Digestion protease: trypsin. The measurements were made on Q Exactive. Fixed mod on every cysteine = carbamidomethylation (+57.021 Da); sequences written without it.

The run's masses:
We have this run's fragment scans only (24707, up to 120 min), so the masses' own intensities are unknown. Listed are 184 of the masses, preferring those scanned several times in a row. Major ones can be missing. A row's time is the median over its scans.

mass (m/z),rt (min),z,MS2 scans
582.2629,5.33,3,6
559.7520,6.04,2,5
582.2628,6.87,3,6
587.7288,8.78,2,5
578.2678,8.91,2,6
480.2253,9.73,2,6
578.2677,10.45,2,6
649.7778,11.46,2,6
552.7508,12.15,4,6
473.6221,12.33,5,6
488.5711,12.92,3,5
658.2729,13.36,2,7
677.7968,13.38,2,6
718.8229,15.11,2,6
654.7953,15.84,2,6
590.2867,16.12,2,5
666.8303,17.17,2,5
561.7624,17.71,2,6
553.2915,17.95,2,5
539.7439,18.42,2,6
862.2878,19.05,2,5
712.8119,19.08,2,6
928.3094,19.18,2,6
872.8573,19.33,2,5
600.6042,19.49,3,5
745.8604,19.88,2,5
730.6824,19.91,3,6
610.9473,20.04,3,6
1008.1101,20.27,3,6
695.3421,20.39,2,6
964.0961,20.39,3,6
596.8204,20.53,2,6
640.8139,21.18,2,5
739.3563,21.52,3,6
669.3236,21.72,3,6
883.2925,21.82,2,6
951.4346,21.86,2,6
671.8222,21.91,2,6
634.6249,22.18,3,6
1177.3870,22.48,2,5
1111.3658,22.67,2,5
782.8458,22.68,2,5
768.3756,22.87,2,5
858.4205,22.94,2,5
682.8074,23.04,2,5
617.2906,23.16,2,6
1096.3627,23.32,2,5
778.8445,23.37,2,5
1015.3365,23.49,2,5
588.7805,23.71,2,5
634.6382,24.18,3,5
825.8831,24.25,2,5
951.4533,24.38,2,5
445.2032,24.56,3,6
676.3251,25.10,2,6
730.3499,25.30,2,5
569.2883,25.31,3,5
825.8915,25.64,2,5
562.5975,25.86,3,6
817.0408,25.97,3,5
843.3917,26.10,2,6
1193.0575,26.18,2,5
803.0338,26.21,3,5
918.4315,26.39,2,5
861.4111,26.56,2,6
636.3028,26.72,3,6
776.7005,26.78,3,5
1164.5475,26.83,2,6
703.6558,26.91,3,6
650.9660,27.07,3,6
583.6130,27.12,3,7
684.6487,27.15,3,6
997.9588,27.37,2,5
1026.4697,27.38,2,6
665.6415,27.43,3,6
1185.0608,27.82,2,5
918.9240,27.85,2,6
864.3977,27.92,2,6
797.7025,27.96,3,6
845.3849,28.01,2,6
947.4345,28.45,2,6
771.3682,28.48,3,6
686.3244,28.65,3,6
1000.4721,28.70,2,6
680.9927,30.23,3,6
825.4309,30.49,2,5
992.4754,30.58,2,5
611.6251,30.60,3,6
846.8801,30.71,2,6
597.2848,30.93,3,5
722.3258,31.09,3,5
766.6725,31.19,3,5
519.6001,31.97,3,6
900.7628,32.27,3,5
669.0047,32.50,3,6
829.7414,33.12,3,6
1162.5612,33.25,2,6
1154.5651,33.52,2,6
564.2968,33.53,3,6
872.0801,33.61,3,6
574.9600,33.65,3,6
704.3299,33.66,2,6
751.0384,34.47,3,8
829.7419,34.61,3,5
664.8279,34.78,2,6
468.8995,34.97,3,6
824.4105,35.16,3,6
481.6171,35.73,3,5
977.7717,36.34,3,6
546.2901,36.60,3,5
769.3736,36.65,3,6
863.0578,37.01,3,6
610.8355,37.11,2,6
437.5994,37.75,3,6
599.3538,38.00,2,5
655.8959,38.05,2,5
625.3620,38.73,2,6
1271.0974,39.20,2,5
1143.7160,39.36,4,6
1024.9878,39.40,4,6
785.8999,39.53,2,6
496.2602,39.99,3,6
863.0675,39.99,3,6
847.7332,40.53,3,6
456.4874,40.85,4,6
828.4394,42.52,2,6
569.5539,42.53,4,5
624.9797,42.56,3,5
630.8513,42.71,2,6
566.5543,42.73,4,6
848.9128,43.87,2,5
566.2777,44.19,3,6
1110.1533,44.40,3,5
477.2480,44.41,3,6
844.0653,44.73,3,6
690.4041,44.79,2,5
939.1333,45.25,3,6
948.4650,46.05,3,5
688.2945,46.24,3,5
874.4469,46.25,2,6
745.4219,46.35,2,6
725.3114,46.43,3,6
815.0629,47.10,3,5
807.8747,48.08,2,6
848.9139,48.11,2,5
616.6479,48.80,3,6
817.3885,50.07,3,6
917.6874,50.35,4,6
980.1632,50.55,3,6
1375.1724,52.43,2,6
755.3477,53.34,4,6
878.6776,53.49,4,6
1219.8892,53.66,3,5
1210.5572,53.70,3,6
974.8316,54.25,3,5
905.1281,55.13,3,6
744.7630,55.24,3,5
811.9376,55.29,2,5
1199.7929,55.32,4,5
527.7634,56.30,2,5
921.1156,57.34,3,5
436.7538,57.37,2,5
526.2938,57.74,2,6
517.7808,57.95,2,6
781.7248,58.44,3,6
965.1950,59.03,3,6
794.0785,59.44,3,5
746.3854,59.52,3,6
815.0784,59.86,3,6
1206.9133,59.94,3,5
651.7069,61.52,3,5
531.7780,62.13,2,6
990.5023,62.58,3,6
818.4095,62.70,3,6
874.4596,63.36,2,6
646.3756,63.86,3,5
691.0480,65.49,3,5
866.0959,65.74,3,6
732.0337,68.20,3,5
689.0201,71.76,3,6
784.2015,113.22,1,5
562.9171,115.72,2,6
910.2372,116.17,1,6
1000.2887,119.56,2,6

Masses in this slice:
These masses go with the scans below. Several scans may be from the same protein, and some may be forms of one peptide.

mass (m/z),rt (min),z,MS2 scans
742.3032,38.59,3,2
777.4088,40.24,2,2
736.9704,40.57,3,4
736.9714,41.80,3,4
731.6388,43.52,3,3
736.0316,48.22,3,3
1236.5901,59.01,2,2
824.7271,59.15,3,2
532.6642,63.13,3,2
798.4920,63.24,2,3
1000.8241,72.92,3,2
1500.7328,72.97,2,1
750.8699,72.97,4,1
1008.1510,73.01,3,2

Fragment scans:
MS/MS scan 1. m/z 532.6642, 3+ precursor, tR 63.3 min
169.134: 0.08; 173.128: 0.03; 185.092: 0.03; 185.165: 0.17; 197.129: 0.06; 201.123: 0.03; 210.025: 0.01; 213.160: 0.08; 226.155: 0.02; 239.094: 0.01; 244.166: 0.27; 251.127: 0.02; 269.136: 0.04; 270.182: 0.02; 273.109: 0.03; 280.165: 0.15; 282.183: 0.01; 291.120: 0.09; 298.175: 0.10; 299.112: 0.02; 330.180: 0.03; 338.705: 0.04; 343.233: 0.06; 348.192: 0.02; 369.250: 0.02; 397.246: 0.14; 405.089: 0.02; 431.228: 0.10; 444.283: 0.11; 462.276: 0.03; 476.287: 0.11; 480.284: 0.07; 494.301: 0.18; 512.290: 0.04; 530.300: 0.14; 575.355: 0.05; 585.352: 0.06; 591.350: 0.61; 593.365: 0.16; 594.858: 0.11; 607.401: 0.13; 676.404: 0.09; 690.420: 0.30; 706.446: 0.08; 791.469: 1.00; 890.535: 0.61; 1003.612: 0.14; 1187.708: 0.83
What each peak is:
  244.17 y2
  343.23 y3
  444.28 y4
  591.35 y5
  690.42 y6
  791.47 y7
  890.54 y8
  1003.61 y9
  1187.71 y11
  213.16 b2
  593.37 b6
  706.45 b7
  226.16 y2-H2O
  585.35 y11-H2O 2+
  575.36 b6-H2O
  185.17 a2
  169.13 int VP-CO
  173.13 int SI-CO
  185.09 int PS
  197.13 int VP
  201.12 int SI
  280.17 int PSI-H2O
  298.18 int PSI
  330.18 int TVF-H2O
  348.19 int TVF
  397.25 int VPSI
  494.30 int PVPSI
Matches:
1. LVPVPSIVTVFTVPK 99%

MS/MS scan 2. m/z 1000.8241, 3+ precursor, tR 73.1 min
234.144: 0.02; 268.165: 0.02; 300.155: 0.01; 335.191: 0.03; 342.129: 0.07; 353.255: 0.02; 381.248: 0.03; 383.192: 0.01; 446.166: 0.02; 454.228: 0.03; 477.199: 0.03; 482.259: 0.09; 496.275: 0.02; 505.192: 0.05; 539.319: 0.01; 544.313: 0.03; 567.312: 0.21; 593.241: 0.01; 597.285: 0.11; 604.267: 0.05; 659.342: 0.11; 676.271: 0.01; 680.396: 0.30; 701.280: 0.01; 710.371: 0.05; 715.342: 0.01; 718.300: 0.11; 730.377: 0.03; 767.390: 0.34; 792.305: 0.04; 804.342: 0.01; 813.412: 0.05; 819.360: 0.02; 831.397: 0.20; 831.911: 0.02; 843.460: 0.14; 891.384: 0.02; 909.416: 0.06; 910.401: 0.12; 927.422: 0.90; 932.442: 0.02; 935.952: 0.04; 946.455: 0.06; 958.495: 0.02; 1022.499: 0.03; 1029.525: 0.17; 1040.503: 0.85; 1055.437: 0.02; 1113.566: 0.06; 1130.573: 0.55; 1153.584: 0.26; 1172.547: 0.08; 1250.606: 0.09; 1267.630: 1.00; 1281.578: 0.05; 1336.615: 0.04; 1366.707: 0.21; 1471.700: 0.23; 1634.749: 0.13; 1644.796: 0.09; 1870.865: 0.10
What each peak is:
  234.14 y2
  335.19 y3
  482.26 y4
  597.29 y5
  710.37 y6
  767.39 y7
  927.42 y8
  1040.50 y9
  1153.58 y10
  1267.63 y11
  1366.71 y12
  1644.80 y14
  1870.87 y16
  935.95 y16 2+
  300.16 b3
  454.23 b5
  567.31 b6
  680.40 b7
  843.46 b8
  958.50 b9
  1029.53 b10
  1130.57 b11
  1471.70 b14
  1634.75 b15
  909.42 y8-H2O
  910.40 y8-NH3
  1022.50 y9-H2O
  1250.61 y11-NH3
  539.32 a6
  268.17 int PGL
  342.13 int PED
  381.25 int PGLI
  383.19 int LDPG
  446.17 int CGLD
  505.19 int PEDY
  544.31 int PGLIY
  659.34 int PGLIYD
  718.30 int PEDYVN
Matches:
1. ALDPGLIYDATPEDYVNLLCGLDFTSK 99%

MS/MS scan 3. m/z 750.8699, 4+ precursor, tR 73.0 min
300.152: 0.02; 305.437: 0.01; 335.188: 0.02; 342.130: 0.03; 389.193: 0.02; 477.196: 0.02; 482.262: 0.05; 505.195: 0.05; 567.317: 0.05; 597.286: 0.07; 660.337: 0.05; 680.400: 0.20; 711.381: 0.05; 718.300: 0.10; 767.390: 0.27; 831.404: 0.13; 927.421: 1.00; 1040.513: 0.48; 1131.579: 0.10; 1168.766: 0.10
The same neutral mass as scan 2, at another charge and at about the same time. Recurring here: scan 2's b6, b7, y3, y4, y5, y7, y8 and y9.
What each peak is:
  335.19 y3
  482.26 y4
  597.29 y5
  767.39 y7
  927.42 y8
  1040.51 y9
  300.15 b3
  567.32 b6
  680.40 b7
  342.13 int PED
  505.20 int PEDY
  718.30 int PEDYVN
Matches:
1. ALDPGLIYDATPEDYVNLLCGLDFTSK 90%

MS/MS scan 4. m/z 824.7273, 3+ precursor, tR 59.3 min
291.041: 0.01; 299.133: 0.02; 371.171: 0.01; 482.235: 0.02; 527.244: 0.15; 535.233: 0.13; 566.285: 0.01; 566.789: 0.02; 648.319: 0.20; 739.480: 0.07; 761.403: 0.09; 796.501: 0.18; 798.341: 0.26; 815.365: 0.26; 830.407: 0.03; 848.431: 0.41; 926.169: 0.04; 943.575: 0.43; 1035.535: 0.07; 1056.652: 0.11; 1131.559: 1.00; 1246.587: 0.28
What each peak is:
  535.23 y5
  648.32 y6
  761.40 y7
  848.43 y8
  1131.56 y10
  566.29 y10 2+
  1246.59 y11
  815.37 b9
  798.34 b9-NH3
  299.13 int PSN
  371.17 int PWS
  527.24 int PSNID
Matches:
1. GFEGGGPNVPSNIDPWSIIGDESK 90%

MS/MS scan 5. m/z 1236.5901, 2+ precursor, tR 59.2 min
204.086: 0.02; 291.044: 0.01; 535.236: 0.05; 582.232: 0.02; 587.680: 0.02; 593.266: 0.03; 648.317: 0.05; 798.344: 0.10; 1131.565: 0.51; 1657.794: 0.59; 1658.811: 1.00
The same neutral mass as scan 4, at another charge and at about the same time. Shared peaks include scan 4's y5, y6 and y10.
What each peak is:
  535.24 y5
  648.32 y6
  1131.57 y10
  1657.79 y15
  798.34 b9-NH3
  1658.81 y15 13C
Matches:
1. GFEGGGPNVPSNIDPWSIIGDESK 60%

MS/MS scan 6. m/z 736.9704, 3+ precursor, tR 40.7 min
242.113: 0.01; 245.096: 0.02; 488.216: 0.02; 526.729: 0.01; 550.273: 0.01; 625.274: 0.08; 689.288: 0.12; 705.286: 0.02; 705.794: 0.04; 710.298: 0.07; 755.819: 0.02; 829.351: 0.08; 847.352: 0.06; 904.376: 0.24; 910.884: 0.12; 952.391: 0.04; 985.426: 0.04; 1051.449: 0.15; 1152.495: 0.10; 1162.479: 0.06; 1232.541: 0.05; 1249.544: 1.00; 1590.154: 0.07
What each peak is:
  550.27 y5
  710.30 y6
  847.35 y7
  904.38 y8
  1051.45 y9
  1152.50 y10
  1249.54 y11
  625.27 y11 2+
  705.29 y12 2+
  755.82 y13 2+
  829.35 y14 2+
  910.88 y15 2+
  242.11 b3
  1232.54 y11-NH3
  488.22 b5-CH4SO
  245.10 int PM[Oxidation]
Matches:
1. SGPM[Oxidation]YFTCPTFGHCQSGMK 99%

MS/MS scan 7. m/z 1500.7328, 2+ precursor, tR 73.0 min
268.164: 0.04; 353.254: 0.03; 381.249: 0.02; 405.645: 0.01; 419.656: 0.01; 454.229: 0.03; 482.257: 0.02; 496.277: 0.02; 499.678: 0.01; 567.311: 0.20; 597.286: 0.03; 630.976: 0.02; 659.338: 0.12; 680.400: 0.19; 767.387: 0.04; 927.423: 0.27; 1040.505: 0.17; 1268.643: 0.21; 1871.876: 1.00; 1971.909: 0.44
Same neutral mass as scan 3, in a different charge state and at about the same time. The peaks in common include that scan's b6, b7, y4, y5, y7, y8 and y9.
What each peak is:
  482.26 y4
  597.29 y5
  767.39 y7
  927.42 y8
  1040.51 y9
  1971.91 y17
  454.23 b5
  567.31 b6
  680.40 b7
  268.16 int PGL
  381.25 int PGLI
  659.34 int PGLIYD
Matches:
1. ALDPGLIYDATPEDYVNLLCGLDFTSK 90%

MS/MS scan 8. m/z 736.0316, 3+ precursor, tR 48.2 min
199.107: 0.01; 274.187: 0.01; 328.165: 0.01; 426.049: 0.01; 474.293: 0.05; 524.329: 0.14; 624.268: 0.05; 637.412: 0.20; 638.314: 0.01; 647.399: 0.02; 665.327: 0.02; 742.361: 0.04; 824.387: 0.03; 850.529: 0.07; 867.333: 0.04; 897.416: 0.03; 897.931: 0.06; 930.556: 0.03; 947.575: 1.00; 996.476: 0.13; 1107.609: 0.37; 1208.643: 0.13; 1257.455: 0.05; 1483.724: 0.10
What each peak is:
  274.19 y2
  524.33 y4
  637.41 y5
  850.53 y7
  947.58 y8
  474.29 y8 2+
  1107.61 y9
  1208.64 y10
  1483.72 y12
  742.36 y12 2+
  897.42 y14 2+
  996.48 y16 2+
  930.56 y8-NH3
  199.11 int TP
  624.27 int PTFYD
Matches:
1. LTPTFYDCTCPNVIHIVR 99%

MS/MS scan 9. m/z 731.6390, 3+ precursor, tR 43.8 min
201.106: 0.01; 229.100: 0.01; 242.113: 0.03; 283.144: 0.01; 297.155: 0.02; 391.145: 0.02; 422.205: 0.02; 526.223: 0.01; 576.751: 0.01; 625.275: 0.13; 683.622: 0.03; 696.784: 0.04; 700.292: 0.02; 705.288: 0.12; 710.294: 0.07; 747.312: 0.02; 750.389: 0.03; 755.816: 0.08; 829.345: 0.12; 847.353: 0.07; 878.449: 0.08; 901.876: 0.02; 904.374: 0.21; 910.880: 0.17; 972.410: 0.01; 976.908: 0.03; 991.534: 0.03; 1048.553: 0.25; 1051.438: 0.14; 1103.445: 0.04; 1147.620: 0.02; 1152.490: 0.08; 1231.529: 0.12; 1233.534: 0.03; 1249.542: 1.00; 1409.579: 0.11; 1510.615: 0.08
Compared with scan 6, this peptide measures about 15.99 Da lighter. The peaks in common include scan 6's y9, y10, y11, y11 2+, y12 2+, y13 2+, y14 2+ and y15 2+.
What each peak is:
  422.21 y4
  710.29 y6
  847.35 y7
  904.37 y8
  1051.44 y9
  526.22 y9 2+
  1152.49 y10
  576.75 y10 2+
  1249.54 y11
  625.28 y11 2+
  1409.58 y12
  705.29 y12 2+
  1510.62 y13
  755.82 y13 2+
  829.35 y14 2+
  910.88 y15 2+
  683.62 y17 3+
  242.11 b3
  1231.53 y11-H2O
  696.78 y12-NH3 2+
  747.31 y13-NH3 2+
  901.88 y15-H2O 2+
  201.11 int PM-CO
  229.10 int PM
Matches:
1. SGPMYFTCPTFGHCQSGMK 99%

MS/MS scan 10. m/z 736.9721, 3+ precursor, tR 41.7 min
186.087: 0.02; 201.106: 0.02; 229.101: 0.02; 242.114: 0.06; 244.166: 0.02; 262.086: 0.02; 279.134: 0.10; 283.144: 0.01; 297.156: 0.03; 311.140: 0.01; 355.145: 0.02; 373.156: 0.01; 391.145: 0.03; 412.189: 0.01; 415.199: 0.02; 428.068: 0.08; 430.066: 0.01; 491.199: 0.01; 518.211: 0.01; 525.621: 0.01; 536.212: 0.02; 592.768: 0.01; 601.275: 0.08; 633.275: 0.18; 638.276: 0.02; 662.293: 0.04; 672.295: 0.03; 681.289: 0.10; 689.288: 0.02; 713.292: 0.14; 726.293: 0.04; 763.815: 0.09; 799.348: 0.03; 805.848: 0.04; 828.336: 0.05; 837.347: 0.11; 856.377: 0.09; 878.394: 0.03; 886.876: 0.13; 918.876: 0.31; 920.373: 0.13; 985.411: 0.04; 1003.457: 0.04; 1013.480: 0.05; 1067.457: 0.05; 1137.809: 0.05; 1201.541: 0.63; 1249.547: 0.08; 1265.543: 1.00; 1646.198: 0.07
Compared with scan 9, the neutral mass is about 16.00 Da heavier. Recurring here: scan 9's b3. Shifted by that mass, divided by the ion's charge: that scan's y6 to 726.29, y8 to 920.37, y11 to 1265.54, y11 2+ to 633.28, y12 2+ to 713.29.
What each peak is:
  726.29 y6
  920.37 y8
  1265.54 y11
  633.28 y11 2+
  713.29 y12 2+
  763.82 y13 2+
  837.35 y14 2+
  918.88 y15 2+
  242.11 b3
  373.16 b4
  536.21 b5
  662.29 y6-CH4SO
  799.35 y7-CH4SO
  856.38 y8-CH4SO
  1201.54 y11-CH4SO
  601.28 y11-CH4SO 2+
  681.29 y12-CH4SO 2+
  828.34 y14-H2O 2+
  886.88 y15-CH4SO 2+
  355.15 b4-H2O
  518.21 b5-H2O
  201.11 int PM-CO
  229.10 int PM
  262.09 int TC
  283.14 int YF-CO
  311.14 int YF
  412.19 int YFT
Matches:
1. SGPMYFTCPTFGHCQSGM[Oxidation]K 99%

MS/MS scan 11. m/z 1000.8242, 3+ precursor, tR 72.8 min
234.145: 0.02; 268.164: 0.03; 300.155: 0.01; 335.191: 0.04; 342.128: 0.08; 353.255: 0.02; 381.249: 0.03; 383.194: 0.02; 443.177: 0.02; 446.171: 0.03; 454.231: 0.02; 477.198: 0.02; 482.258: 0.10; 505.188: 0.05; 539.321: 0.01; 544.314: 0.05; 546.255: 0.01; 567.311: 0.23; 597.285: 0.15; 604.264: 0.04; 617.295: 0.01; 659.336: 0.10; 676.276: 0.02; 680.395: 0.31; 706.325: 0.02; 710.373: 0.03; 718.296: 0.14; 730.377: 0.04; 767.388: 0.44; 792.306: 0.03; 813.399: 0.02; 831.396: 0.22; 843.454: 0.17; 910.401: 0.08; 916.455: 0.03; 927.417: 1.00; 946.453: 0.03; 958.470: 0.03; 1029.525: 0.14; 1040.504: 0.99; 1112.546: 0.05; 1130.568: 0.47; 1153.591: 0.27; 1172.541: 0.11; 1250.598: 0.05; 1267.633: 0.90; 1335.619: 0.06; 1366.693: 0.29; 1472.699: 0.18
The same neutral mass as scan 3, in a different charge state and at about the same time. Shared peaks include that scan's b6, b7, y3, y4, y5, y7, y8 and y9.
What each peak is:
  234.15 y2
  335.19 y3
  482.26 y4
  597.29 y5
  710.37 y6
  767.39 y7
  927.42 y8
  1040.50 y9
  1153.59 y10
  1267.63 y11
  1366.69 y12
  300.16 b3
  454.23 b5
  567.31 b6
  680.40 b7
  843.45 b8
  958.47 b9
  1029.53 b10
  1130.57 b11
  910.40 y8-NH3
  1250.60 y11-NH3
  1112.55 b11-H2O
  268.16 int PGL
  342.13 int PED
  381.25 int PGLI
  383.19 int LDPG
  443.18 int TPED
  446.17 int CGLD
  505.19 int PEDY
  544.31 int PGLIY
  659.34 int PGLIYD
  718.30 int PEDYVN
Matches:
1. ALDPGLIYDATPEDYVNLLCGLDFTSK 99%

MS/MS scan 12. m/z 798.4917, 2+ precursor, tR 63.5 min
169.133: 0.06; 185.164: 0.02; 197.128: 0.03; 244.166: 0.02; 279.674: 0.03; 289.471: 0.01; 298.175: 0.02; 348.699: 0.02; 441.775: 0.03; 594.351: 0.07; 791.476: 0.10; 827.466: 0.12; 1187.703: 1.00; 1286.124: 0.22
Same neutral mass as scan 1, at another charge and at about the same time. The peaks in common include that scan's y2, y7 and y11.
What each peak is:
  244.17 y2
  791.48 y7
  1187.70 y11
  594.35 y11 2+
  185.16 a2
  169.13 int VP-CO
  197.13 int VP
  298.18 int PSI
Matches:
1. LVPVPSIVTVFTVPK 60%

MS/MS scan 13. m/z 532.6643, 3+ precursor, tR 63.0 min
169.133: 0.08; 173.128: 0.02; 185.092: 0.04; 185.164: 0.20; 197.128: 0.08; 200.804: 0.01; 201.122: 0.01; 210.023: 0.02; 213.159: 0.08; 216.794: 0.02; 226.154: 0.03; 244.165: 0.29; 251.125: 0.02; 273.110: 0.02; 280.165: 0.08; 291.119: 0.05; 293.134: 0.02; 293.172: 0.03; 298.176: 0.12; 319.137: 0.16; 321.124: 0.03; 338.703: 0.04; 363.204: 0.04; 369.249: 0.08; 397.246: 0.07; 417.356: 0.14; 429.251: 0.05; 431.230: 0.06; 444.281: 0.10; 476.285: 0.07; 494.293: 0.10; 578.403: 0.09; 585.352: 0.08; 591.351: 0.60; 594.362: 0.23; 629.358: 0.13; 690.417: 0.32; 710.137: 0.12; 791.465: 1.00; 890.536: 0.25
Same precursor as scan 1 and at about the same time. Shared peaks include scan 1's b2, y2, y4, y5, y6, y7 and y8.
What each peak is:
  244.17 y2
  444.28 y4
  591.35 y5
  690.42 y6
  791.47 y7
  890.54 y8
  594.36 y11 2+
  213.16 b2
  226.15 y2-H2O
  585.35 y11-H2O 2+
  185.16 a2
  169.13 int VP-CO
  173.13 int SI-CO
  185.09 int PS
  197.13 int VP
  201.12 int SI
  280.17 int PSI-H2O
  298.18 int PSI
  397.25 int VPSI
  494.29 int PVPSI
Matches:
1. LVPVPSIVTVFTVPK 99%

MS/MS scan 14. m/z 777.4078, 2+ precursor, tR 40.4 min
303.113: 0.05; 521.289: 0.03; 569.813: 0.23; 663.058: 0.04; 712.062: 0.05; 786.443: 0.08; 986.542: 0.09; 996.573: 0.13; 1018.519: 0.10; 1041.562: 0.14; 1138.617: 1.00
What each peak is:
  786.44 y7
  1041.56 y10
  521.29 y10 2+
  1138.62 y11
  569.81 y11 2+
  303.11 b3
Matches:
1. MGNLPPSAGAQLEIR 90%

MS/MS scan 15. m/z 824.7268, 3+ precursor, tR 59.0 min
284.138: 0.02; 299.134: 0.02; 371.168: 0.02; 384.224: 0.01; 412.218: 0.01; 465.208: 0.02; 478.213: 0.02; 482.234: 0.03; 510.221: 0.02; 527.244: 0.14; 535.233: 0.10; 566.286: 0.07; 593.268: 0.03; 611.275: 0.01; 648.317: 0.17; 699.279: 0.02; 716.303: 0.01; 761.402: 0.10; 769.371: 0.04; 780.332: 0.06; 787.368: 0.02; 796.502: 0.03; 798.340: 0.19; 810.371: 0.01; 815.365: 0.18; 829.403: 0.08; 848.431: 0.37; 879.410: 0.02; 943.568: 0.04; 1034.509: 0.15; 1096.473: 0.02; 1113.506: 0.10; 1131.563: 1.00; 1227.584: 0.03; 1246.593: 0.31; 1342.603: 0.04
The same precursor as scan 4 and at about the same time. Shared peaks include that scan's b9, y5, y6, y7, y8, y10, y10 2+ and y11.
What each peak is:
  478.21 y4
  535.23 y5
  648.32 y6
  761.40 y7
  848.43 y8
  1034.51 y9
  1131.56 y10
  566.29 y10 2+
  1246.59 y11
  829.40 y15 2+
  716.30 b8
  815.37 b9
  798.34 b9-NH3
  1096.47 b12-NH3
  787.37 a9
  284.14 int PW
  299.13 int PSN
  371.17 int PWS
  412.22 int PSNI
  527.24 int PSNID
Matches:
1. GFEGGGPNVPSNIDPWSIIGDESK 90%

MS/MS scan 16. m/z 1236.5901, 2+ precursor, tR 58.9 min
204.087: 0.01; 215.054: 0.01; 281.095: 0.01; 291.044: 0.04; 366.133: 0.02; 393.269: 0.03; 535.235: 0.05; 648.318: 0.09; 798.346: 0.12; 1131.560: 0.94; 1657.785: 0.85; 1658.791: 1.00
The same neutral mass as scan 4, at another charge and at about the same time. The peaks in common include scan 4's y5, y6 and y10.
What each peak is:
  535.24 y5
  648.32 y6
  1131.56 y10
  1657.79 y15
  798.35 b9-NH3
  1658.79 y15 13C
Matches:
1. GFEGGGPNVPSNIDPWSIIGDESK 60%

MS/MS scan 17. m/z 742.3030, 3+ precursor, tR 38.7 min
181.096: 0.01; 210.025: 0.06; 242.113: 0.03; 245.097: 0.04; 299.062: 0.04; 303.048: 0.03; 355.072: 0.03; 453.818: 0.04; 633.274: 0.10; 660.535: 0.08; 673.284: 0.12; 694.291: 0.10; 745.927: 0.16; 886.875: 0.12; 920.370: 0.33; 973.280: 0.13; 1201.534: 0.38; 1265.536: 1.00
Against scan 10, this peptide measures about 15.99 Da heavier. Recurring here: scan 10's b3, y8, y11 and y11 2+.
What each peak is:
  920.37 y8
  1265.54 y11
  633.27 y11 2+
  242.11 b3
  1201.53 y11-CH4SO
  245.10 int PM[Oxidation]
Matches:
1. SGPM[Oxidation]YFTCPTFGHCQSGM[Oxidation]K 60%

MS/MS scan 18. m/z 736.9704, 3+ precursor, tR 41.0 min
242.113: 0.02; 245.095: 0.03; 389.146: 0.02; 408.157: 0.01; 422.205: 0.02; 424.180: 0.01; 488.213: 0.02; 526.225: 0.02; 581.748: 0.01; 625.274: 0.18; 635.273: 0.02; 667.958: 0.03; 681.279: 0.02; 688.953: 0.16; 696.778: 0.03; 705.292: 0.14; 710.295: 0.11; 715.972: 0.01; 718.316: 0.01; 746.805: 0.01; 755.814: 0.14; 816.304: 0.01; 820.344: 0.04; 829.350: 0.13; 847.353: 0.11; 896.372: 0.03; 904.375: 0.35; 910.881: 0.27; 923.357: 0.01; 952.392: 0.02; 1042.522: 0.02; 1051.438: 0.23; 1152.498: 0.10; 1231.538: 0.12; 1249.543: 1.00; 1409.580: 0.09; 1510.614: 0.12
The same precursor as scan 6 and at about the same time. The peaks in common include scan 6's y9, y10, y11, y11 2+, y12 2+, y13 2+, y14 2+ and y15 2+.
What each peak is:
  422.21 y4
  710.30 y6
  847.35 y7
  424.18 y7 2+
  904.38 y8
  1051.44 y9
  526.23 y9 2+
  1152.50 y10
  1249.54 y11
  625.27 y11 2+
  1409.58 y12
  705.29 y12 2+
  1510.61 y13
  755.81 y13 2+
  829.35 y14 2+
  910.88 y15 2+
  688.95 y17 3+
  242.11 b3
  389.15 b4
  1231.54 y11-H2O
  696.78 y12-NH3 2+
  746.81 y13-H2O 2+
  820.34 y14-H2O 2+
  488.21 b5-CH4SO
  245.10 int PM[Oxidation]
  408.16 int PM[Oxidation]Y
  816.30 int PM[Oxidation]YFTC
Matches:
1. SGPM[Oxidation]YFTCPTFGHCQSGMK 99%

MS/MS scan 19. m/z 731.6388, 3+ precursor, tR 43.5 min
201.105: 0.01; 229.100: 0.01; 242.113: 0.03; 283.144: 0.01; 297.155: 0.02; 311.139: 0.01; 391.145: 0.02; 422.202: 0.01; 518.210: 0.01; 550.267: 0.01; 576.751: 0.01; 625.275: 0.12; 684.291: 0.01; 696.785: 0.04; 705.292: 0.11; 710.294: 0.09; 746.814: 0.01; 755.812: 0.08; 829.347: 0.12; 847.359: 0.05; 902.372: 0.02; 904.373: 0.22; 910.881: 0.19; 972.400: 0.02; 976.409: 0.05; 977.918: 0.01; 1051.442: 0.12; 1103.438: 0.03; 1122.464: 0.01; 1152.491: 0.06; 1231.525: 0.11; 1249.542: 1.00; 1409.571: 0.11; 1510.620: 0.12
The same precursor as scan 9 and at about the same time. The peaks in common include scan 9's y11, y11 2+, y12, y12 2+, y13, y13 2+, y14 2+ and y15 2+.
What each peak is:
  422.20 y4
  550.27 y5
  710.29 y6
  847.36 y7
  904.37 y8
  1051.44 y9
  1152.49 y10
  576.75 y10 2+
  1249.54 y11
  625.28 y11 2+
  1409.57 y12
  705.29 y12 2+
  1510.62 y13
  755.81 y13 2+
  829.35 y14 2+
  910.88 y15 2+
  242.11 b3
  1231.53 y11-H2O
  746.81 y13-H2O 2+
  902.37 y15-NH3 2+
  518.21 b5-H2O
  201.11 int PM-CO
  229.10 int PM
  283.14 int YF-CO
  311.14 int YF
Matches:
1. SGPMYFTCPTFGHCQSGMK 99%

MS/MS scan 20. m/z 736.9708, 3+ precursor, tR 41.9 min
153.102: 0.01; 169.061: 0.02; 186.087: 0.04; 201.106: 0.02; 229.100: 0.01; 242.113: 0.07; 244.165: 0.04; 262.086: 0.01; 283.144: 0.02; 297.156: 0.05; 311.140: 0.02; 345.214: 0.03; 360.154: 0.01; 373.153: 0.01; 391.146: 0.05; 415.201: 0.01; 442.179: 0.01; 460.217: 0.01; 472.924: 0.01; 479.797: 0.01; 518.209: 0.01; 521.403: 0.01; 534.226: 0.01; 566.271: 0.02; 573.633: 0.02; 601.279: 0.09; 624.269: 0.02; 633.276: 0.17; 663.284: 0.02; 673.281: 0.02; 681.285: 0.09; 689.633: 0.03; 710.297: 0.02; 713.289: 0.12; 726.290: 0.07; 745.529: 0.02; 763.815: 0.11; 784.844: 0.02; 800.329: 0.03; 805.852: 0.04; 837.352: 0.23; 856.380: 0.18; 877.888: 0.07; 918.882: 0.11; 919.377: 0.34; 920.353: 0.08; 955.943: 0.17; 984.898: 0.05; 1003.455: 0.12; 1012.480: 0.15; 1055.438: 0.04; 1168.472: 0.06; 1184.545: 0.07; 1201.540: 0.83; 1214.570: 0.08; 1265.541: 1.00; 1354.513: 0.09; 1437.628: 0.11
Same precursor as scan 10 and at about the same time. Recurring here: scan 10's b4, y6, y11, y11 2+, y12 2+, y13 2+, y14 2+ and y15 2+.
What each peak is:
  566.27 y5
  726.29 y6
  534.23 y9 2+
  1168.47 y10
  1265.54 y11
  633.28 y11 2+
  713.29 y12 2+
  763.82 y13 2+
  837.35 y14 2+
  918.88 y15 2+
  242.11 b3
  373.15 b4
  1201.54 y11-CH4SO
  601.28 y11-CH4SO 2+
  624.27 y11-H2O 2+
  518.21 b5-H2O
  201.11 int PM-CO
  229.10 int PM
  262.09 int TC
  283.14 int YF-CO
  311.14 int YF
  442.18 int MYF
Matches:
1. SGPMYFTCPTFGHCQSGM[Oxidation]K 99%

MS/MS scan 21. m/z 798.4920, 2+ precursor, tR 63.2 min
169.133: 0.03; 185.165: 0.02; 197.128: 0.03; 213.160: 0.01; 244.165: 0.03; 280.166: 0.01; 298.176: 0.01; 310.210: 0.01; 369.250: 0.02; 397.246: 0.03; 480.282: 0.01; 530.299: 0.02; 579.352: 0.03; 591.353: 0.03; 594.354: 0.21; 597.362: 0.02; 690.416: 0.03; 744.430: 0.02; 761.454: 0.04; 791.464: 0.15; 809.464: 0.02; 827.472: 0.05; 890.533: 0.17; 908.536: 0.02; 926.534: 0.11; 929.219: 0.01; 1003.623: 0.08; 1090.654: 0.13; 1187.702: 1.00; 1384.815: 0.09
Same neutral mass as scan 1, in a different charge state and at about the same time. Shared peaks include that scan's b2, y2, y5, y6, y7, y8, y9 and y11.
What each peak is:
  244.17 y2
  591.35 y5
  690.42 y6
  791.46 y7
  890.53 y8
  1003.62 y9
  1090.65 y10
  1187.70 y11
  594.35 y11 2+
  213.16 b2
  310.21 b3
  185.17 a2
  169.13 int VP-CO
  197.13 int VP
  280.17 int PSI-H2O
  298.18 int PSI
  397.25 int VPSI
  597.36 int PSIVTV
Matches:
1. LVPVPSIVTVFTVPK 99%

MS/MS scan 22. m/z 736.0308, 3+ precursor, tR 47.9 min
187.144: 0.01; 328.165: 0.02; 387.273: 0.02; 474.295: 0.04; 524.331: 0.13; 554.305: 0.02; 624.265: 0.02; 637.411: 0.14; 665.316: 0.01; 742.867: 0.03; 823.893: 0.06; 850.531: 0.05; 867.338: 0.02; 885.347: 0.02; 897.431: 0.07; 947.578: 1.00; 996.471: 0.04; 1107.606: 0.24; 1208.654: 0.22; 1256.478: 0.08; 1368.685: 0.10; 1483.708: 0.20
Same precursor as scan 8 and at about the same time. Shared peaks include that scan's y7, y8, y8 2+, y9, y10, y12, y14 2+ and y16 2+.
What each peak is:
  387.27 y3
  524.33 y4
  637.41 y5
  850.53 y7
  947.58 y8
  474.30 y8 2+
  1107.61 y9
  554.31 y9 2+
  1208.65 y10
  1368.69 y11
  1483.71 y12
  823.89 y13 2+
  897.43 y14 2+
  996.47 y16 2+
  187.14 a2
  624.27 int PTFYD
Matches:
1. LTPTFYDCTCPNVIHIVR 99%

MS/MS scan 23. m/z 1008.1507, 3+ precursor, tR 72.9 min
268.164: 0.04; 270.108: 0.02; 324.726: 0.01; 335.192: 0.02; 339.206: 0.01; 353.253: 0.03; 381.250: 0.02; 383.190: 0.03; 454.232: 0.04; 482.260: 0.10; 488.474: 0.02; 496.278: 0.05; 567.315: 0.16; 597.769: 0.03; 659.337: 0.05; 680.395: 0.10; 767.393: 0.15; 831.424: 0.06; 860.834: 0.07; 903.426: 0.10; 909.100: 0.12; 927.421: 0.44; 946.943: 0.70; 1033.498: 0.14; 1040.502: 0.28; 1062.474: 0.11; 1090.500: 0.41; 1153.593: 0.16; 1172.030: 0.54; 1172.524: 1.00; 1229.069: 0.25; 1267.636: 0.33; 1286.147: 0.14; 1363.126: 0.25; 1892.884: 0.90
What each peak is:
  335.19 y3
  482.26 y4
  767.39 y7
  927.42 y8
  1040.50 y9
  1153.59 y10
  1267.64 y11
  1892.88 y16
  946.94 y16 2+
  1090.50 y19 2+
  1172.03 y20 2+
  454.23 b5
  567.32 b6
  680.40 b7
  268.16 int PGL
  270.11 int DPG
  381.25 int PGLI
  383.19 int LDPG
  659.34 int PGLIYD
  1172.52 y20 2+ 13C
Matches:
1. ALDPGLIYDATPEDYVNLLCGLDFTSK with a sodium ion in place of a proton (+21.982 Da); the site is not settled 40%

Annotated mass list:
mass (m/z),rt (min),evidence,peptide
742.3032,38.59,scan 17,SGPM[Oxidation]YFTCPTFGHCQSGM[Oxidation]K (uncertain)
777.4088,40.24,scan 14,MGNLPPSAGAQLEIR
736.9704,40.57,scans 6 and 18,SGPM[Oxidation]YFTCPTFGHCQSGMK
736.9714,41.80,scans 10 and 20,SGPMYFTCPTFGHCQSGM[Oxidation]K
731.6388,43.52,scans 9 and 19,SGPMYFTCPTFGHCQSGMK
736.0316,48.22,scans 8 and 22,LTPTFYDCTCPNVIHIVR
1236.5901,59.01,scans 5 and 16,GFEGGGPNVPSNIDPWSIIGDESK (uncertain)
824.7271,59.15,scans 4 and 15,GFEGGGPNVPSNIDPWSIIGDESK
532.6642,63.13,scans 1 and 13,LVPVPSIVTVFTVPK
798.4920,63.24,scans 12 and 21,LVPVPSIVTVFTVPK
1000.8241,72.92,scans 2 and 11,ALDPGLIYDATPEDYVNLLCGLDFTSK
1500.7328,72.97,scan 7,ALDPGLIYDATPEDYVNLLCGLDFTSK
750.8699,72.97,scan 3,ALDPGLIYDATPEDYVNLLCGLDFTSK
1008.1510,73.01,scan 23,"ALDPGLIYDATPEDYVNLLCGLDFTSK, carrying a sodium ion in place of a proton (+21.982 Da) at an undetermined site (only a guess)"